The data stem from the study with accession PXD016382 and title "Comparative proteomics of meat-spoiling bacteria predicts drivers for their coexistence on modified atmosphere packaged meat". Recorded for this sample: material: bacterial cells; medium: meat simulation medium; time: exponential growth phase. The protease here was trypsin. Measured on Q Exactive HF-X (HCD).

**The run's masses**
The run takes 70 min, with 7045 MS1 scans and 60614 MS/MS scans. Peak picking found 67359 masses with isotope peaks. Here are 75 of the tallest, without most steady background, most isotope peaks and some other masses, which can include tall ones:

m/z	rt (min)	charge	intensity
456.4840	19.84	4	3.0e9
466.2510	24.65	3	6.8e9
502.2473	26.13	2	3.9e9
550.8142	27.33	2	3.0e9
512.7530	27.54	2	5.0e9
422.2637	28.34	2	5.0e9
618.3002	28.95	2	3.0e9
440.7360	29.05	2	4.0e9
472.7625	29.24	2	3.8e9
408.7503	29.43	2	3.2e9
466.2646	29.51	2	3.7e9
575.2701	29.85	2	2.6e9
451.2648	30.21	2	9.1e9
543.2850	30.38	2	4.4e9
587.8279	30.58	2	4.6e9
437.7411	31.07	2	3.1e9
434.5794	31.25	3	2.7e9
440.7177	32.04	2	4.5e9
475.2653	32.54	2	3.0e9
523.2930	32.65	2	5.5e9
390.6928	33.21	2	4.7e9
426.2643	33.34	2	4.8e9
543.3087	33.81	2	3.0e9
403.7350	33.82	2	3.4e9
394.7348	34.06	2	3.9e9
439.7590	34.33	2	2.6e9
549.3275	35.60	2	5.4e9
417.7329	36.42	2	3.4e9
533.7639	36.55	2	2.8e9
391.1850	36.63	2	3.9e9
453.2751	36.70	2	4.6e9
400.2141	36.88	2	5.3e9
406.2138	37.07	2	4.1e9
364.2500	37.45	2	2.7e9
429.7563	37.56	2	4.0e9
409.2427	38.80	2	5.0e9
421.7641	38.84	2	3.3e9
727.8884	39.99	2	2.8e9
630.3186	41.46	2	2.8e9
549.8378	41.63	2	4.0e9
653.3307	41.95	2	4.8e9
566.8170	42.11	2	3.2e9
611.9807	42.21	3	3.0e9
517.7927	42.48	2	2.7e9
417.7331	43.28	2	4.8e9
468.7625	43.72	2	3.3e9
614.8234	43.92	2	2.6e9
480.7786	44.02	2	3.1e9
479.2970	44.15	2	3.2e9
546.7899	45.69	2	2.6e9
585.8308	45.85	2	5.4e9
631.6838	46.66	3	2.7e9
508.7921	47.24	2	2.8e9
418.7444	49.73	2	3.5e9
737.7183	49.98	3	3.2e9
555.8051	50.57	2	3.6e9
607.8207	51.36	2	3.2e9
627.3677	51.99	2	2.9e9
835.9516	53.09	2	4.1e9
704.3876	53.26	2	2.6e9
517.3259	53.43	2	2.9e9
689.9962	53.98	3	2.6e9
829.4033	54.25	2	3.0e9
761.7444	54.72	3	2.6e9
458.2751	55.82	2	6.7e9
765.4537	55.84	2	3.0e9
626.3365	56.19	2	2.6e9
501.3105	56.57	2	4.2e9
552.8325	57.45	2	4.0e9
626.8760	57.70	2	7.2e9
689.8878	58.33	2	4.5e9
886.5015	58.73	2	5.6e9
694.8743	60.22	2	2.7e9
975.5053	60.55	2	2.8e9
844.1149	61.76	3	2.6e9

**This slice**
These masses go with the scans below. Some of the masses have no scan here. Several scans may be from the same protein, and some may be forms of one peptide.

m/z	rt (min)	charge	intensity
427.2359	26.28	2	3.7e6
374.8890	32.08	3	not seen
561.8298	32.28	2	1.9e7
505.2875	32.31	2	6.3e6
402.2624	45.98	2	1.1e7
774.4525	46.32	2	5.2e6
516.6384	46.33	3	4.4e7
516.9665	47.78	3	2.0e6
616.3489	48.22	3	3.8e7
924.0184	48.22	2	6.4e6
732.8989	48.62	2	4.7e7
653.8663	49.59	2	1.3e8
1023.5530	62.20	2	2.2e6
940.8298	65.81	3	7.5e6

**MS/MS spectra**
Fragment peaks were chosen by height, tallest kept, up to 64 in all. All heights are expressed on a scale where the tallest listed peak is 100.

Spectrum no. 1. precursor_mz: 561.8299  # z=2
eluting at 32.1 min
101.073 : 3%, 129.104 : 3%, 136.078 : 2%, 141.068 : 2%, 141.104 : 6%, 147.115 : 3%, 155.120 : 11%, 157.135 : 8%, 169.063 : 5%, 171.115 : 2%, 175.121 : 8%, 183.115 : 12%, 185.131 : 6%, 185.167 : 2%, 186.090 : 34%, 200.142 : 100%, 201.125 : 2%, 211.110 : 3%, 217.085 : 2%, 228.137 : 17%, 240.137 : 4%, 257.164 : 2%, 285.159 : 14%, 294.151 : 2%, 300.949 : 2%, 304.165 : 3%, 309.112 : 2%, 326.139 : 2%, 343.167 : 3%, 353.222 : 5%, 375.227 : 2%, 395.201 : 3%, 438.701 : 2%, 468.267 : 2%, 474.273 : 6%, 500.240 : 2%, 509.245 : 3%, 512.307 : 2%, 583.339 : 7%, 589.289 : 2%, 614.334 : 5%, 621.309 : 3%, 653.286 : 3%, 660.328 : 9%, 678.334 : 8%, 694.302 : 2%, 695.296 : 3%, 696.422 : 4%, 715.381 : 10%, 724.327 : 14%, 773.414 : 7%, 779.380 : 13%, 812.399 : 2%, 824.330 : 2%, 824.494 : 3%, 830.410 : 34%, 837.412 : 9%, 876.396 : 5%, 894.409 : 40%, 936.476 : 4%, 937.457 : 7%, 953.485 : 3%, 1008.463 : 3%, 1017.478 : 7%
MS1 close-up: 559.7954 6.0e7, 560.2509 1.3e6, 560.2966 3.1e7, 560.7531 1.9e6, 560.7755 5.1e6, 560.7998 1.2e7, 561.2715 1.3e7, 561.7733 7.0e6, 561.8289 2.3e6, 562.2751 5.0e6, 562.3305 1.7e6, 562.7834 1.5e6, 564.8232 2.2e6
Peak identities:
- y1, 175.121
- y5, 583.339
- y6, 696.422
- b2, 171.115
Interpretation: IGQQIASHIR (0.90)
From: D-3-phosphoglycerate dehydrogenase (C122C_1263, A0ABM9V0Q5)

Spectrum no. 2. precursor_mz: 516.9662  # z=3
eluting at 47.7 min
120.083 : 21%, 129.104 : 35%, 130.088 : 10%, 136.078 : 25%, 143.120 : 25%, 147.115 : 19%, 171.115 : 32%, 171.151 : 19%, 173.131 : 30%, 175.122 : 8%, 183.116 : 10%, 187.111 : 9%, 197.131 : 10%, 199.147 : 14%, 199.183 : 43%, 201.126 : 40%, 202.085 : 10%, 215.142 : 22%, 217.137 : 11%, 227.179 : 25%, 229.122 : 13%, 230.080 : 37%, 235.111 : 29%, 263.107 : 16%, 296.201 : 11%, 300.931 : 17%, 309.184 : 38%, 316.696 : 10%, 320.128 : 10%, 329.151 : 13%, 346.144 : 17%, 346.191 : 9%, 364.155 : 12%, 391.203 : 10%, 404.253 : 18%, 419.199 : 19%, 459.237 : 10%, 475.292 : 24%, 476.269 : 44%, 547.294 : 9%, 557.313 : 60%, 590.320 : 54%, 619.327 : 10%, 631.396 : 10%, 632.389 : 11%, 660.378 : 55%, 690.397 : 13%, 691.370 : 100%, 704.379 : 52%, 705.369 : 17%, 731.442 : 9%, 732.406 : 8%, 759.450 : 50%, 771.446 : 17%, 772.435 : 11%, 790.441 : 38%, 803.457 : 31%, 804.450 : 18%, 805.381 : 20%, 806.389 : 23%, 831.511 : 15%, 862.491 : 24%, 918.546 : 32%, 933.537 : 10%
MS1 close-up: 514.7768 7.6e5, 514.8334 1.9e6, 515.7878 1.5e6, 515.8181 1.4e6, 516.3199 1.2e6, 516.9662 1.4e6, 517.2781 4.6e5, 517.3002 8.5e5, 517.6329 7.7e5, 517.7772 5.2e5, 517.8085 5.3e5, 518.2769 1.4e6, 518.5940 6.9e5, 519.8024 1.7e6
Peak identities:
- y1, 147.115
- y4, 404.253
- y5, 475.292
- y6, 590.320
- y7, 691.370
- y7++, 346.191
- y8, 790.441
- b6, 660.378
- b7, 759.450
- y1-H2O, 129.104
- y1-NH3, 130.088
- y8-H2O, 772.435
- int(DFG), 320.128
- int(KDF), 391.203
- int(DFGV), 419.199
- imm. F, 120.083
Interpretation: LKDFGVVVTN[Deamidated]ASGLK (0.98)
From: D-3-phosphoglycerate dehydrogenase (C122C_1263, A0ABM9V0Q5)

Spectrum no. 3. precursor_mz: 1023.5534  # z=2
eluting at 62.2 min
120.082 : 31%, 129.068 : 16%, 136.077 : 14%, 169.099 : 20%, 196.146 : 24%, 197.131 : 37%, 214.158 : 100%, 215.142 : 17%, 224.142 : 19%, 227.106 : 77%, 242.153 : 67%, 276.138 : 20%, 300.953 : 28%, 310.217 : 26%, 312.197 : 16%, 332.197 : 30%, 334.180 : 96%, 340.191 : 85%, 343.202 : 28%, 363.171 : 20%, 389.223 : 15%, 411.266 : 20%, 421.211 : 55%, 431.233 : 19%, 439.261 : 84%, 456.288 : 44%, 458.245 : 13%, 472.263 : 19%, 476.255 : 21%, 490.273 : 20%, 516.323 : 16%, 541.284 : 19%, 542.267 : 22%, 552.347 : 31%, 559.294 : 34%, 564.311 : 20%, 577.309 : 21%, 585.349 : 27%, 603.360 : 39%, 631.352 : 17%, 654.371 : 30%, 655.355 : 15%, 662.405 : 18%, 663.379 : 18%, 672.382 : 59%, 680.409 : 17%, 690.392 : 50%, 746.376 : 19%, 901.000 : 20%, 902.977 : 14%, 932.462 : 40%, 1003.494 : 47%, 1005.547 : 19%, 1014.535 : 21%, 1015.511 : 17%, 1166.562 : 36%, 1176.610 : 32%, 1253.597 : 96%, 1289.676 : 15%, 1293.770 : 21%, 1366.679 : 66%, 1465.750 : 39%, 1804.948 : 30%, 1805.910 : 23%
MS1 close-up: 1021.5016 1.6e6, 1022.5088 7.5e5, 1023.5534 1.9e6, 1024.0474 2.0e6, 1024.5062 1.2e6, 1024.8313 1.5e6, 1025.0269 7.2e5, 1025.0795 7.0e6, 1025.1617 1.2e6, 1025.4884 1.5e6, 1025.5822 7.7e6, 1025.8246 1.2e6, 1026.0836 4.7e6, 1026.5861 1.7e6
Peak identities:
- y3, 332.197
- y5, 516.323
- y6, 631.352
- y7, 746.376
- y8, 932.462
- y9, 1003.494
- y10, 1166.562
- y11, 1253.597
- y12, 1366.679
- y13, 1465.750
- y16, 1804.948
- y16++, 902.977
- b2, 242.153
- b6, 680.409
- b2-H2O, 224.142
- b5-NH3, 564.311
- b6-H2O, 662.405
- b6-NH3, 663.379
- a2, 214.158
- precursor-H2O++, 1014.535
- int(IPE), 340.191
- int(PEIV), 439.261
- int(PEIVI), 552.347
- imm. Y, 136.077
Interpretation: QIPEIVISYAWDDAIGQK (0.90)
From: D-3-phosphoglycerate dehydrogenase (C122C_1263, A0ABM9V0Q5)

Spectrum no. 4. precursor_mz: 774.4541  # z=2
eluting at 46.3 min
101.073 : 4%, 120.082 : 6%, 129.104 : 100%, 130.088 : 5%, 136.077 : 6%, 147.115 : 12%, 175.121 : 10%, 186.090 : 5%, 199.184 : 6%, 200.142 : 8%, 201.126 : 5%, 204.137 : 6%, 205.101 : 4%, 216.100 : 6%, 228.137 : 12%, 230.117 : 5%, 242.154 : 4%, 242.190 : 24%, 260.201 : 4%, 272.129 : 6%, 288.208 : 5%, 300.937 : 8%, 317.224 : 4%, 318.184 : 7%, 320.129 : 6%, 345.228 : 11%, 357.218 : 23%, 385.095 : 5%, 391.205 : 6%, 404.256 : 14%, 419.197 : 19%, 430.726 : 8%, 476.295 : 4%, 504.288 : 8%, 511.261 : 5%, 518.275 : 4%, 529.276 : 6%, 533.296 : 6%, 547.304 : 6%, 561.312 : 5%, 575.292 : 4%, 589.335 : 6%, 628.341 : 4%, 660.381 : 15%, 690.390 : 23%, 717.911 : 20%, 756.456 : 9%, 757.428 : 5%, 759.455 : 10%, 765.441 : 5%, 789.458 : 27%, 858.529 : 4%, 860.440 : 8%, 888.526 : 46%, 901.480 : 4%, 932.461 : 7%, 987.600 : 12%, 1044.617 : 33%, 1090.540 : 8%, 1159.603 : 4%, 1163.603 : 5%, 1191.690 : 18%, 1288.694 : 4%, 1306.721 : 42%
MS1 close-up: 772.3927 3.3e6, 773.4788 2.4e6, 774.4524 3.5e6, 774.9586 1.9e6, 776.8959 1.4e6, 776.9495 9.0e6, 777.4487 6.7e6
Compared with scan 2, the neutral mass is about 0.98 Da lighter. Recurring here: scan 2's b6, b7, y1 and y4. Shifted by that mass: scan 2's y6 to 589.335, y7 to 690.390, y8 to 789.458.
Peak identities:
- y1, 147.115
- y2, 260.201
- y3, 317.224
- y4, 404.256
- y6, 589.335
- y7, 690.390
- y8, 789.458
- y9, 888.526
- y10, 987.600
- y11, 1044.617
- y12, 1191.690
- y13, 1306.721
- y14++, 717.911
- b2, 242.190
- b3, 357.218
- b4, 504.288
- b5, 561.312
- b6, 660.381
- b7, 759.455
- b8, 858.529
- b13, 1288.694
- y1-H2O, 129.104
- y1-NH3, 130.088
- a4, 476.295
- precursor-H2O++, 765.441
- int(NA), 186.090
- int(VT), 201.126
- int(FG), 205.101
- int(TN), 216.100
- int(DFG), 320.129
- int(KDF), 391.205
- int(DFGV), 419.197
- imm. F, 120.082
Interpretation: LKDFGVVVTNASGLK (0.99)
From: D-3-phosphoglycerate dehydrogenase (C122C_1263, A0ABM9V0Q5)

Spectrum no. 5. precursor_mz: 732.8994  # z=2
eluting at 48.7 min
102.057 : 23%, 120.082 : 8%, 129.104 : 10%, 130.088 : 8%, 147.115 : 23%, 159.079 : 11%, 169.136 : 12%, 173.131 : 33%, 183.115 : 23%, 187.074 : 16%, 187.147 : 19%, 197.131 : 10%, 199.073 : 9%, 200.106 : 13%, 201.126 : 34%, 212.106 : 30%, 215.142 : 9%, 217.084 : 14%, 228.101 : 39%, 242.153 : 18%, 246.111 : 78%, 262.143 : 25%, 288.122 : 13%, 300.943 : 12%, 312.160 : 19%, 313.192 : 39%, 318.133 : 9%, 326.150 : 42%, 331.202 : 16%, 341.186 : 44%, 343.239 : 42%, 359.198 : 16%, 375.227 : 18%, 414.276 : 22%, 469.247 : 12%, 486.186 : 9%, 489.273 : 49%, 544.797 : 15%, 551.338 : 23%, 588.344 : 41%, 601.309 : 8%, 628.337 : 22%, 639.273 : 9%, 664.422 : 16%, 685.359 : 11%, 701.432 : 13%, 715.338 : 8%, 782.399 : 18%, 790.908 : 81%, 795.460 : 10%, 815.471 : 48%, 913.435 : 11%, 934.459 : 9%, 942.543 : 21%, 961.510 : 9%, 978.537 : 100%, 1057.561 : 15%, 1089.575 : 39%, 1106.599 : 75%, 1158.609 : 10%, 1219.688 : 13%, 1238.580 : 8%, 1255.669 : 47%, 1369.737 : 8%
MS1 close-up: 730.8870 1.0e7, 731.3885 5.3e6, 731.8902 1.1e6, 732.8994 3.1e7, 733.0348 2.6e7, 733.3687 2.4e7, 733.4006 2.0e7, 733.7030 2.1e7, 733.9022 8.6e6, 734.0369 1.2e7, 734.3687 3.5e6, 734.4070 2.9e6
Peak identities:
- y1, 147.115
- y2, 262.143
- y3, 375.227
- y4, 489.273
- y5, 588.344
- y6, 701.432
- y7, 815.471
- y8, 978.537
- y9, 1106.599
- y10, 1219.688
- b3, 246.111
- b4, 359.198
- y1-H2O, 129.104
- y1-NH3, 130.088
- y8-NH3, 961.510
- y9-NH3, 1089.575
- y9-H2O++, 544.797
- b3-H2O, 228.101
- b4-H2O, 341.186
- b5-H2O, 469.247
- a4, 331.202
- int(GT), 159.079
- int(TI-CO), 187.147
- int(TI-H2O), 197.131
- int(TI), 215.142
- int(IQ), 242.153
Interpretation: SGTIQYNIVNLDK (0.99)
From: D-3-phosphoglycerate dehydrogenase (C122C_1263, A0ABM9V0Q5)

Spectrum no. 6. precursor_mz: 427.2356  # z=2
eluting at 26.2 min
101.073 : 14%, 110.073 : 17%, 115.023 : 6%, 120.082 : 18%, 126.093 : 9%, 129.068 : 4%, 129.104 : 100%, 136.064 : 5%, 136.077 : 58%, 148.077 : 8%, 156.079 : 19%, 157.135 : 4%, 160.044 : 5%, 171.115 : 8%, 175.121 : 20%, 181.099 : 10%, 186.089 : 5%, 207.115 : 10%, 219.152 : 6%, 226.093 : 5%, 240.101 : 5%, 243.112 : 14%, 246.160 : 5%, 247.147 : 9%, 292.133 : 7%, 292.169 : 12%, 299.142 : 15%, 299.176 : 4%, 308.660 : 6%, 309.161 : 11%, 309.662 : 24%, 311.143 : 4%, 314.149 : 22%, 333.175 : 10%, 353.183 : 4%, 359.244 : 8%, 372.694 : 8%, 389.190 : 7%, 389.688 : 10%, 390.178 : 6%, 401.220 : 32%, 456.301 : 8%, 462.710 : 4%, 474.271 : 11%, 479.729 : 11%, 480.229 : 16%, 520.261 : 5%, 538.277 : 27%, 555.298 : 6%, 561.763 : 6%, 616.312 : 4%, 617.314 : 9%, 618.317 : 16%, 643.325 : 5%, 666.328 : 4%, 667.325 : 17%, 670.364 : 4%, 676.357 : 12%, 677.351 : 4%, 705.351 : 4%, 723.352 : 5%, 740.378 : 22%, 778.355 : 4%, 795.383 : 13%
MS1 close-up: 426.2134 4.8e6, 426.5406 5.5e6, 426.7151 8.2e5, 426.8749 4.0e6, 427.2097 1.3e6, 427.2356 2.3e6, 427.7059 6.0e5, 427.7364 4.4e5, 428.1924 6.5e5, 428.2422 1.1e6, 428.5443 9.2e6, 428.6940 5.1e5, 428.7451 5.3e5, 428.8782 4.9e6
Peak identities:
- y1, 156.079
- y2, 243.112
- y3, 314.149
- y5, 555.298
- y7, 740.378
- b2, 171.115
- b3, 299.176
- y6-NH3, 666.328
- y6-H2O++, 333.175
- y7-NH3, 723.352
- imm. Q, 101.073
- imm. H, 110.073
Interpretation: IGQQIASH (0.99)
From: D-3-phosphoglycerate dehydrogenase (C122C_1263, A0ABM9V0Q5)

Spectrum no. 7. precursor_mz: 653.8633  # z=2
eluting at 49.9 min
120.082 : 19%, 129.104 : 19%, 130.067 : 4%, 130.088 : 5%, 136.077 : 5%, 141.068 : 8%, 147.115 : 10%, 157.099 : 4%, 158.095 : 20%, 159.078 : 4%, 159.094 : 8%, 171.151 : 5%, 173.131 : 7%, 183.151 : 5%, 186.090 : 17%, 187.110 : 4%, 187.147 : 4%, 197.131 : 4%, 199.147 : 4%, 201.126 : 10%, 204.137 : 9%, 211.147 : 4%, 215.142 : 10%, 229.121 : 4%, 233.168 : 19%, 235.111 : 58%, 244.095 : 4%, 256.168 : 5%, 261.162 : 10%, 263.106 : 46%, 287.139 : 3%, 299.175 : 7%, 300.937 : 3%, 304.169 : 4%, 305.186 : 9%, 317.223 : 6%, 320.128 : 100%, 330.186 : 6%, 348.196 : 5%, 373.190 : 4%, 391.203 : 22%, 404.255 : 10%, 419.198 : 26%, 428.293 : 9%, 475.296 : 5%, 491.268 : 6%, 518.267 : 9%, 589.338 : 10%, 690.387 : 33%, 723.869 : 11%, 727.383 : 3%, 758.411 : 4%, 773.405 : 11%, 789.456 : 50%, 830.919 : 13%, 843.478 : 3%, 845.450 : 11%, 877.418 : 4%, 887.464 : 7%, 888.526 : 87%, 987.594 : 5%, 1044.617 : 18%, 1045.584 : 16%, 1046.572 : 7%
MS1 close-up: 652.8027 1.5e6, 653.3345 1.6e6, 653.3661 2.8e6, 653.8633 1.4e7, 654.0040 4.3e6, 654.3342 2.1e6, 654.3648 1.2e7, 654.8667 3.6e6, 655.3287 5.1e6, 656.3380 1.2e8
Relative to scan 4, the neutral mass is about 241.18 Da lighter. Recurring here: that scan's y3, y4, y6, y7, y8, y9, y10 and y11. Moved by the same mass: that scan's b4 to 263.106 (b2 here), b5 to 320.128 (b3 here), b6 to 419.198 (b4 here), b7 to 518.267 (b5 here).
Peak identities:
- y1, 147.115
- y3, 317.223
- y4, 404.255
- y5, 475.296
- y6, 589.338
- y7, 690.387
- y8, 789.456
- y9, 888.526
- y10, 987.594
- y11, 1044.617
- b2, 263.106
- b3, 320.128
- b4, 419.198
- b5, 518.267
- y1-H2O, 129.104
- y1-NH3, 130.088
- a2, 235.111
- a4, 391.203
- int(AS-H2O), 141.068
- int(GV), 157.099
- int(NA-CO), 158.095
- int(AS), 159.078
- int(VV-CO), 171.151
- int(VT-CO), 173.131
- int(NA), 186.090
- int(VV), 199.147
- int(VT), 201.126
- int(GVV), 256.168
- int(TNA), 287.139
- int(FGV), 304.169
- imm. F, 120.082
Interpretation: DFGVVVTNASGLK (0.98)
From: D-3-phosphoglycerate dehydrogenase (C122C_1263, A0ABM9V0Q5)

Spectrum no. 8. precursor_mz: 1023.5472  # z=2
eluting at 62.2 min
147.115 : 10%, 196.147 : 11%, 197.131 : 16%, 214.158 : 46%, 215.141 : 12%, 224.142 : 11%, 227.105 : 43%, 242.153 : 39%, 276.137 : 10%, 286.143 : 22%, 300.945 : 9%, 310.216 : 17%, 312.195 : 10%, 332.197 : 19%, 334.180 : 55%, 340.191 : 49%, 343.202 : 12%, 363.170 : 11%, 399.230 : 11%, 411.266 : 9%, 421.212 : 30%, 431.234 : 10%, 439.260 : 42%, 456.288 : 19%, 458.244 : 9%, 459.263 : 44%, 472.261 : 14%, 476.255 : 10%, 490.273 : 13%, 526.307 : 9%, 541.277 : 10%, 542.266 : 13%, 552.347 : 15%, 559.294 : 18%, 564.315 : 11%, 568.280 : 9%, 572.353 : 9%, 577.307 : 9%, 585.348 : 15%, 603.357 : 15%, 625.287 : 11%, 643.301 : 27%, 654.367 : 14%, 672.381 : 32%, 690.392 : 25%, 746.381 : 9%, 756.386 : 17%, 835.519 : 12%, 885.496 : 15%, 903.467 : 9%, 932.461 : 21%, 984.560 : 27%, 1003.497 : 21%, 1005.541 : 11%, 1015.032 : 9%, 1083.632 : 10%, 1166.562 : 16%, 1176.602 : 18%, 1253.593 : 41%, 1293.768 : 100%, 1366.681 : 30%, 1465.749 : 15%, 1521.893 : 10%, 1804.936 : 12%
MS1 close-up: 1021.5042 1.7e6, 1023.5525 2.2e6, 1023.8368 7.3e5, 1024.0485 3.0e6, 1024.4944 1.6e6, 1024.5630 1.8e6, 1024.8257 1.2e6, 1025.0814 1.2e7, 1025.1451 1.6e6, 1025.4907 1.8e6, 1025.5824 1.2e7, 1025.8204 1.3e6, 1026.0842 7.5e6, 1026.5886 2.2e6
Same precursor as scan 3 and at about the same time. Recurring here: scan 3's y7, y8, y9, y10, y11, y12, y13 and y16.
Peak identities:
- y1, 147.115
- y3, 332.197
- y7, 746.381
- y8, 932.461
- y9, 1003.497
- y10, 1166.562
- y11, 1253.593
- y12, 1366.681
- y13, 1465.749
- y16, 1804.936
- b2, 242.153
- b2-H2O, 224.142
- b5-NH3, 564.315
- a2, 214.158
- precursor-NH3++, 1015.032
- int(IPE), 340.191
- int(PEIV), 439.260
- int(PEIVI), 552.347
Interpretation: QIPEIVISYAWDDAIGQK (0.99)
From: D-3-phosphoglycerate dehydrogenase (C122C_1263, A0ABM9V0Q5)

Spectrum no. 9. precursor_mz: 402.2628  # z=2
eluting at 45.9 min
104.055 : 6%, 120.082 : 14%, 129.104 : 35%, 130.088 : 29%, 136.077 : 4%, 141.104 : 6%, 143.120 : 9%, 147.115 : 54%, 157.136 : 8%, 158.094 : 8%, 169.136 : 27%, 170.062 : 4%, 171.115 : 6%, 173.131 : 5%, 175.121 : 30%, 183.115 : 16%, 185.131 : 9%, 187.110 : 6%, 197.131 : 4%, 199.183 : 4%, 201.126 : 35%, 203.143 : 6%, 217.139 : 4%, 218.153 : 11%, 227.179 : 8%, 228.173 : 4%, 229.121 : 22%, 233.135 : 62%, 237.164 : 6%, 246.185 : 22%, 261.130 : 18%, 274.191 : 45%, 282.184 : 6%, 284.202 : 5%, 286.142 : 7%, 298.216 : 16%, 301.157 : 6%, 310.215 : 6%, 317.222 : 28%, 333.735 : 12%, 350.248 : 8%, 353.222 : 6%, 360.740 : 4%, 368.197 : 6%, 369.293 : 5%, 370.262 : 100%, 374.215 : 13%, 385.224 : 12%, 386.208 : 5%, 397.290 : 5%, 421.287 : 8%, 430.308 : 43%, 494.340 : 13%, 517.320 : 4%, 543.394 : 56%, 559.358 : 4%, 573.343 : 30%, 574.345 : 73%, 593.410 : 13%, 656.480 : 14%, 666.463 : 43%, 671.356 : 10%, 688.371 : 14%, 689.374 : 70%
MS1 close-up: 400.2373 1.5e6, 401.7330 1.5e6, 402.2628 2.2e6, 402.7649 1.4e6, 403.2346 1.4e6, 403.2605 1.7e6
Peak identities:
- y1, 147.115
- y2, 246.185
- y3, 317.222
- y4, 430.308
- y5, 543.394
- y6, 656.480
- b2, 261.130
- b3, 374.215
- y1-H2O, 129.104
- y1-NH3, 130.088
- y2-H2O, 228.173
- b2-CH4SO, 197.131
- b3-CH4SO, 310.215
- b5-CH4SO, 494.340
- b6-CH4SO, 593.410
- a2, 233.135
- precursor-CH4SO++, 370.262
- int(LAV), 284.202
- int(LLA), 298.216
- imm. M, 104.055
Interpretation: M[Oxidation]LLLAVK (0.99)
From: D-3-phosphoglycerate dehydrogenase (C122C_1263, A0ABM9V0Q5)

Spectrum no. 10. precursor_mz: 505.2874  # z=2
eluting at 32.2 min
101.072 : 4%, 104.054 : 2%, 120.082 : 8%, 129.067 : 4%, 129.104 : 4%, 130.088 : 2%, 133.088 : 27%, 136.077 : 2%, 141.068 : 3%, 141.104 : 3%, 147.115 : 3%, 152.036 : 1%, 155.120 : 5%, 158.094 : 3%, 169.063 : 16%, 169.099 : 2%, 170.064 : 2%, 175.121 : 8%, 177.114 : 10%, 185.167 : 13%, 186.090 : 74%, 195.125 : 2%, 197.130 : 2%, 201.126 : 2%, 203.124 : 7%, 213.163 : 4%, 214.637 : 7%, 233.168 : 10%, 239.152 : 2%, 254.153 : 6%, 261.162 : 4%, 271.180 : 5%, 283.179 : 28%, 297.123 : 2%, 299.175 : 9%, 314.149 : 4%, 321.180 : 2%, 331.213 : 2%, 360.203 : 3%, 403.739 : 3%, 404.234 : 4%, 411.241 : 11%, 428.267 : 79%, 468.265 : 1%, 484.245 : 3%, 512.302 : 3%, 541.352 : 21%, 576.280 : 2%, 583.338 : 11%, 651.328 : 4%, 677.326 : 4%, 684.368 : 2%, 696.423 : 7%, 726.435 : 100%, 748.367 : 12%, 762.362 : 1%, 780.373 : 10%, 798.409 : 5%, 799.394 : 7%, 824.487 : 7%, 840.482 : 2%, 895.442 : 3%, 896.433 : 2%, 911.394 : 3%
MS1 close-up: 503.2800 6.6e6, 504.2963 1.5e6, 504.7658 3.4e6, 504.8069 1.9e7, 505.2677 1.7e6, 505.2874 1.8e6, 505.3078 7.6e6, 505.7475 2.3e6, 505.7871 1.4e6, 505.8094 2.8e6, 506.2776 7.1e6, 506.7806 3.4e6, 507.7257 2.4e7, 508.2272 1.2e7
Relative to scan 1, this peptide measures about 113.08 Da lighter. The two peak together, so the shorter may have broken off the longer in the ion source. The peaks in common include scan 1's y1, y5 and y6.
Peak identities:
- y1, 175.121
- y4, 512.302
- y5, 583.338
- y6, 696.423
- y7, 824.487
- b2, 186.090
- b3, 314.149
- y2-NH3, 271.180
- y7-H2O++, 403.739
- y7-NH3++, 404.234
- y8-NH3++, 468.265
- b2-NH3, 169.063
- b3-NH3, 297.123
- a2, 158.094
- imm. Q, 101.072
Interpretation: GQQIASHIR (0.99)
From: D-3-phosphoglycerate dehydrogenase (C122C_1263, A0ABM9V0Q5)

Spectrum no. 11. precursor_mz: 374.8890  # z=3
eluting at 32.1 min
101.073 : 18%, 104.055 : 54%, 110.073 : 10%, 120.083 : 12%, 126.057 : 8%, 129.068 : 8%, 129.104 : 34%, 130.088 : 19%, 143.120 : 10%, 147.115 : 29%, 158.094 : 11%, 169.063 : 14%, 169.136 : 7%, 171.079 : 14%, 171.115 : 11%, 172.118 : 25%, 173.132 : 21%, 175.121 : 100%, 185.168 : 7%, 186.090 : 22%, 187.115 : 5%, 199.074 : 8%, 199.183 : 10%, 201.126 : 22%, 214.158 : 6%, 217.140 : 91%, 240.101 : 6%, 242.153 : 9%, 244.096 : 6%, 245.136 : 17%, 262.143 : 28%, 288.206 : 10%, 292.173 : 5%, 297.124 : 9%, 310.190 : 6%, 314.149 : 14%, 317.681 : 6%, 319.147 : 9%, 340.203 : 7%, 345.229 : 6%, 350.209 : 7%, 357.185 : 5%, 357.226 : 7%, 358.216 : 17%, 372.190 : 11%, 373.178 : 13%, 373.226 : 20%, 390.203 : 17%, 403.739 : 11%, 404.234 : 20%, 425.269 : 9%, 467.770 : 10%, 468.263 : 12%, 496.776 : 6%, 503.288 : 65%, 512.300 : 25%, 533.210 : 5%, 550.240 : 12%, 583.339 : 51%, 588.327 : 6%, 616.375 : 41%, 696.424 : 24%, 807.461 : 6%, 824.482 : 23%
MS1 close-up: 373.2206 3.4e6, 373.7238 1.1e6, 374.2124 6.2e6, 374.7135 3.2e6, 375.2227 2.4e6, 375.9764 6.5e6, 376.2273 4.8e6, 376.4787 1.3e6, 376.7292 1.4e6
Same neutral mass as scan 1, in a different charge state and at about the same time. Recurring here: scan 1's b2, y1, y5 and y6.
Peak identities:
- y1, 175.121
- y2, 288.206
- y3, 425.269
- y4, 512.300
- y5, 583.339
- y5++, 292.173
- y6, 696.424
- y7, 824.482
- b2, 171.115
- y1-NH3, 158.094
- y6-NH3++, 340.203
- y7-NH3, 807.461
- y7-H2O++, 403.739
- y7-NH3++, 404.234
- y8-H2O++, 467.770
- y8-NH3++, 468.263
- y9-NH3++, 496.776
- a2, 143.120
- int(GQQ), 314.149
- imm. Q, 101.073
- imm. H, 110.073
Interpretation: IGQQIASHIR (0.99)
From: D-3-phosphoglycerate dehydrogenase (C122C_1263, A0ABM9V0Q5)

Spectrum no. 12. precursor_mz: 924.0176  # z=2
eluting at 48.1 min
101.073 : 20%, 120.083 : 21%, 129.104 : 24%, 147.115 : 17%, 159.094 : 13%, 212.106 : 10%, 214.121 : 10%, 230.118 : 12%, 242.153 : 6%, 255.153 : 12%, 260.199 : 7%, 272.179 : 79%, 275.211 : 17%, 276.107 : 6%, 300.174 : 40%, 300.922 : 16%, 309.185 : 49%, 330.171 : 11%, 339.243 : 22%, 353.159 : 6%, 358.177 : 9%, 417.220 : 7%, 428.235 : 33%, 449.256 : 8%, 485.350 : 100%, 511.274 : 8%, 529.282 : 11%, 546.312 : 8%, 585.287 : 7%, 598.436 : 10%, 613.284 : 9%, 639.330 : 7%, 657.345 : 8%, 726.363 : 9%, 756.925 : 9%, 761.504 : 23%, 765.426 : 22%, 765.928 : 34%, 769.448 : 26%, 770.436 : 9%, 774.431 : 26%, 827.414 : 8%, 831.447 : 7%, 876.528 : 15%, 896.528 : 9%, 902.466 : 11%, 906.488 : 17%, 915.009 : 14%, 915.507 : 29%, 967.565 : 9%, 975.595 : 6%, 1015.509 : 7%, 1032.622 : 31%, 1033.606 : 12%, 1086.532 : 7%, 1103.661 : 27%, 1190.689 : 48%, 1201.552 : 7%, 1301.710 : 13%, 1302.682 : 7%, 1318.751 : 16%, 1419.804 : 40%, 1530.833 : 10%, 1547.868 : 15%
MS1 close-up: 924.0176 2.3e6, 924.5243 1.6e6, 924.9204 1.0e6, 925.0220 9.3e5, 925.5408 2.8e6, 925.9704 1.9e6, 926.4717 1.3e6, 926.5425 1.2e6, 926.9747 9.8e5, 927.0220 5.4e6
Peak identities:
- y1, 147.115
- y2, 275.211
- y4, 485.350
- y5, 598.436
- y6, 761.504
- y7, 876.528
- y8, 975.595
- y9, 1032.622
- y10, 1103.661
- y11, 1190.689
- y12, 1318.751
- y13, 1419.804
- y14, 1547.868
- y14++, 774.431
- b2, 300.174
- b3, 428.235
- b4, 529.282
- b5, 657.345
- b10, 1086.532
- y1-H2O, 129.104
- y14-NH3, 1530.833
- y14-H2O++, 765.426
- y14-NH3++, 765.928
- b4-H2O, 511.274
- b5-H2O, 639.330
- b6-H2O, 726.363
- a2, 272.179
- precursor-H2O++, 915.009
- precursor-NH3++, 915.507
- int(QT-H2O), 212.106
- int(QT), 230.118
- int(IQ), 242.153
- int(PLK), 339.243
- int(QTQ), 358.177
- imm. Q, 101.073
- imm. W, 159.094
Interpretation: WIQTQSAGVDYLPLKK (0.99)
From: D-3-phosphoglycerate dehydrogenase (C122C_1263, A0ABM9V0Q5)

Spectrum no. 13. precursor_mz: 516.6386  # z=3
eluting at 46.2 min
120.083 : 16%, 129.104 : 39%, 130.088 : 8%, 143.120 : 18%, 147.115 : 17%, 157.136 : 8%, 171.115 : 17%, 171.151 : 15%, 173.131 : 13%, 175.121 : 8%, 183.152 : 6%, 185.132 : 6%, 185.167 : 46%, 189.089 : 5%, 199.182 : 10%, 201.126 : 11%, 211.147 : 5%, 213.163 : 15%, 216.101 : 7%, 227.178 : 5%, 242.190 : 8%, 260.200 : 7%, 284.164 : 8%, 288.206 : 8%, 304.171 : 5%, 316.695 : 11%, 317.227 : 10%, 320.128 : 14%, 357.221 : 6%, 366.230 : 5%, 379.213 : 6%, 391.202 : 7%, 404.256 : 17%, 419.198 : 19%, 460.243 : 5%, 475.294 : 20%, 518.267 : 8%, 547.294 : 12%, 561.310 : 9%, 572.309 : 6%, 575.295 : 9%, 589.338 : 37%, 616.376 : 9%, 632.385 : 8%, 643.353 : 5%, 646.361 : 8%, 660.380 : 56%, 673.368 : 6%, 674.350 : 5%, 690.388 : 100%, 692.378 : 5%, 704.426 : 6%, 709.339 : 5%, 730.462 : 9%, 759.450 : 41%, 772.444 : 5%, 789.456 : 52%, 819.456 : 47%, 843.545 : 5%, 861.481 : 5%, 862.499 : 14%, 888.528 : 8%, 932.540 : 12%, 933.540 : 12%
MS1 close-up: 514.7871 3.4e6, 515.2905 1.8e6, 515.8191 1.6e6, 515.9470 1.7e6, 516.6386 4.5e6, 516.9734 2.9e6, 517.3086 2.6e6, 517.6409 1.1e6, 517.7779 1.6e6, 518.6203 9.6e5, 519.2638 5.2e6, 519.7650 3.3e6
Same neutral mass as scan 4, at another charge and at about the same time. The peaks in common include scan 4's b7, y1, y2, y4, y6, y7, y8 and y9.
Peak identities:
- y1, 147.115
- y2, 260.200
- y4, 404.256
- y5, 475.294
- y6, 589.338
- y7, 690.388
- y8, 789.456
- y9, 888.528
- b2, 242.190
- b3, 357.221
- b5, 561.310
- b6, 660.380
- b7, 759.450
- y1-H2O, 129.104
- y1-NH3, 130.088
- y6-NH3, 572.309
- b6-NH3, 643.353
- a6, 632.385
- int(GL-CO), 143.120
- int(GL), 171.115
- int(VT-CO), 173.131
- int(VT), 201.126
- int(TN), 216.101
- int(FGV), 304.171
- int(DFG), 320.128
- int(KDF), 391.202
- int(DFGV), 419.198
- imm. F, 120.083
Interpretation: LKDFGVVVTNASGLK (0.99)
From: D-3-phosphoglycerate dehydrogenase (C122C_1263, A0ABM9V0Q5)

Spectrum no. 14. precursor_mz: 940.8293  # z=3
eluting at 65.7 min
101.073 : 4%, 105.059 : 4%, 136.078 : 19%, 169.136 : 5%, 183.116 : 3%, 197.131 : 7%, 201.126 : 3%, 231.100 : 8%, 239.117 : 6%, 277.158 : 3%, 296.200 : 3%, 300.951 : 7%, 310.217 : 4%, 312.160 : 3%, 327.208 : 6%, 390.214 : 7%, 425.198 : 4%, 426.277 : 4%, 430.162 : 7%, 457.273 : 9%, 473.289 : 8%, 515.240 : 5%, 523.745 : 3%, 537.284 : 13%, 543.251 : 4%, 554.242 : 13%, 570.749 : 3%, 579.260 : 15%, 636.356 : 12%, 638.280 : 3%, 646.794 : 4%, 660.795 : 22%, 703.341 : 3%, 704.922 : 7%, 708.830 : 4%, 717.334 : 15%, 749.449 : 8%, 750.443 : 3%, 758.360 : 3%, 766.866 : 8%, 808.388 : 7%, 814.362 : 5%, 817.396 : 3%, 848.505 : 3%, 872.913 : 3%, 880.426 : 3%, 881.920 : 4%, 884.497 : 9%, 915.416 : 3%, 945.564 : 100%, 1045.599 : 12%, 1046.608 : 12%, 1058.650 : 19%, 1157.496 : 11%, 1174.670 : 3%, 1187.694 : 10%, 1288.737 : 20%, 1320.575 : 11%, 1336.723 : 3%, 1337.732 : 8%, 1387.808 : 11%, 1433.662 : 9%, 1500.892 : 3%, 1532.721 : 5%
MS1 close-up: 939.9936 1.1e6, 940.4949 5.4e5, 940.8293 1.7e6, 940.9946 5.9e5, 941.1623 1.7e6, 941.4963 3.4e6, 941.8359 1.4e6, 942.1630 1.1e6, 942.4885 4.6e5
Peak identities:
- y4, 390.214
- y5, 537.284
- y6, 636.356
- y7, 749.449
- y8, 848.505
- y9, 945.564
- y9++, 473.289
- y10, 1058.650
- y11, 1187.694
- y12, 1288.737
- y13, 1387.808
- y14, 1500.892
- b2, 239.117
- b3, 425.198
- b4, 554.242
- b6, 814.362
- b7, 915.416
- b9, 1157.496
- b9++, 579.260
- b10, 1320.575
- b10++, 660.795
- b11, 1433.662
- b11++, 717.334
- b12, 1532.721
- b12++, 766.866
- b13++, 817.396
- b14++, 881.920
- b9-NH3++, 570.749
- b11-NH3++, 708.830
- b12-NH3++, 758.360
- b13-H2O++, 808.388
- b14-H2O++, 872.913
- int(PV-CO), 169.136
- int(VT-H2O), 183.116
- int(PV), 197.131
- int(VT), 201.126
- int(TE), 231.100
- int(YL), 277.158
- int(LPV), 310.217
- imm. Q, 101.073
- imm. Y, 136.078
Interpretation: THWEPYTNQYLVTELPVLVFGTGR (0.99)
From: D-3-phosphoglycerate dehydrogenase (C122C_1263, A0ABM9V0Q5)

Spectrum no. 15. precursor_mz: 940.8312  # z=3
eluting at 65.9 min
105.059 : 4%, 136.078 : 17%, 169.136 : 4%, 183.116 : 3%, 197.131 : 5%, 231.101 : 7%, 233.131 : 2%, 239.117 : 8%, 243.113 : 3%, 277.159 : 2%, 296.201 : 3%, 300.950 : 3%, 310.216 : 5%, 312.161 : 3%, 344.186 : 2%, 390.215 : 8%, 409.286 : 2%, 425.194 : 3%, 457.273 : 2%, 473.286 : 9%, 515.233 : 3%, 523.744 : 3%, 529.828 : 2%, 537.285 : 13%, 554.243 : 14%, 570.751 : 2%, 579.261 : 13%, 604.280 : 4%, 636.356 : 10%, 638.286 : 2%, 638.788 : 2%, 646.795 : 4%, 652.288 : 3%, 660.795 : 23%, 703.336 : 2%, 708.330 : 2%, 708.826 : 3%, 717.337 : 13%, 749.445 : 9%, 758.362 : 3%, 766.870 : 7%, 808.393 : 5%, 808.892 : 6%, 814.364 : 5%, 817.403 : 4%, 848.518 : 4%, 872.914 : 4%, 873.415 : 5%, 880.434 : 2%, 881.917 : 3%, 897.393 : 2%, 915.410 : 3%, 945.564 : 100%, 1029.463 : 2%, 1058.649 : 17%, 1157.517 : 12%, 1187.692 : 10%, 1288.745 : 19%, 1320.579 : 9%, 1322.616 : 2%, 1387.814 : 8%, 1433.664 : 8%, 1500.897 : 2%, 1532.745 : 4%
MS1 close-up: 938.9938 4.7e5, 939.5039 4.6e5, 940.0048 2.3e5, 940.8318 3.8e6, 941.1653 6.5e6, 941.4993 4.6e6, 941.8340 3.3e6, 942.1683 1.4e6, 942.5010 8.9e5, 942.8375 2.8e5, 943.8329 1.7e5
Same precursor as scan 14 and at about the same time. The peaks in common include that scan's y8, y9, y9++, y10, y11, y12, y13 and y14.
Peak identities:
- y4, 390.215
- y5, 537.285
- y6, 636.356
- y7, 749.445
- y8, 848.518
- y9, 945.564
- y9++, 473.286
- y10, 1058.649
- y10++, 529.828
- y11, 1187.692
- y12, 1288.745
- y13, 1387.814
- y14, 1500.897
- b2, 239.117
- b3, 425.194
- b4, 554.243
- b6, 814.364
- b7, 915.410
- b8, 1029.463
- b8++, 515.233
- b9, 1157.517
- b9++, 579.261
- b10, 1320.579
- b10++, 660.795
- b11, 1433.664
- b11++, 717.337
- b12, 1532.745
- b12++, 766.870
- b13++, 817.403
- b14++, 881.917
- b7-H2O, 897.393
- b9-NH3++, 570.751
- b10-NH3++, 652.288
- b11-H2O++, 708.330
- b11-NH3++, 708.826
- b12-NH3++, 758.362
- b13-H2O++, 808.393
- b14-H2O++, 872.914
- int(PV-CO), 169.136
- int(PV), 197.131
- int(TE), 231.101
- int(NQ), 243.113
- int(YL), 277.159
- int(LPV), 310.216
- int(TEL), 344.186
- int(PVLV), 409.286
- int(PYTNQ), 604.280
- imm. Y, 136.078
- b13-H2O++ M+1, 808.892
- b14-H2O++ M+1, 873.415
Interpretation: THWEPYTNQYLVTELPVLVFGTGR (0.99)
From: D-3-phosphoglycerate dehydrogenase (C122C_1263, A0ABM9V0Q5)

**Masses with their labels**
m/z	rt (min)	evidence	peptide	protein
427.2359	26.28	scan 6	IGQQIASH	D-3-phosphoglycerate dehydrogenase (A0ABM9V0Q5)
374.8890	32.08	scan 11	IGQQIASHIR	D-3-phosphoglycerate dehydrogenase (A0ABM9V0Q5)
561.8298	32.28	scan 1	IGQQIASHIR	D-3-phosphoglycerate dehydrogenase (A0ABM9V0Q5)
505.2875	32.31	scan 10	GQQIASHIR	D-3-phosphoglycerate dehydrogenase (A0ABM9V0Q5)
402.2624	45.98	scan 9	M[Oxidation]LLLAVK	D-3-phosphoglycerate dehydrogenase (A0ABM9V0Q5)
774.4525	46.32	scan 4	LKDFGVVVTNASGLK	D-3-phosphoglycerate dehydrogenase (A0ABM9V0Q5)
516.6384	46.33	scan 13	LKDFGVVVTNASGLK	D-3-phosphoglycerate dehydrogenase (A0ABM9V0Q5)
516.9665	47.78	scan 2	LKDFGVVVTN[Deamidated]ASGLK	D-3-phosphoglycerate dehydrogenase (A0ABM9V0Q5)
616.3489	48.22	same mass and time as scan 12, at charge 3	WIQTQSAGVDYLPLKK	D-3-phosphoglycerate dehydrogenase (A0ABM9V0Q5)
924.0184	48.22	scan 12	WIQTQSAGVDYLPLKK	D-3-phosphoglycerate dehydrogenase (A0ABM9V0Q5)
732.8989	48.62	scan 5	SGTIQYNIVNLDK	D-3-phosphoglycerate dehydrogenase (A0ABM9V0Q5)
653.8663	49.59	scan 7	DFGVVVTNASGLK	D-3-phosphoglycerate dehydrogenase (A0ABM9V0Q5)
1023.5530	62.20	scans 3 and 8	QIPEIVISYAWDDAIGQK	D-3-phosphoglycerate dehydrogenase (A0ABM9V0Q5)
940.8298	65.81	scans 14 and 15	THWEPYTNQYLVTELPVLVFGTGR	D-3-phosphoglycerate dehydrogenase (A0ABM9V0Q5)

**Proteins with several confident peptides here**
- Scans 1, 2, 3, 4, 5, 6, 7, 8, 9, 10, 11, 12, 13, 14 and 15: 10 peptides of D-3-phosphoglycerate dehydrogenase (C122C_1263, A0ABM9V0Q5). These scans cover residues 1-7, 34-51, 62-92, 118-151 and 299-311 of its 313 residues.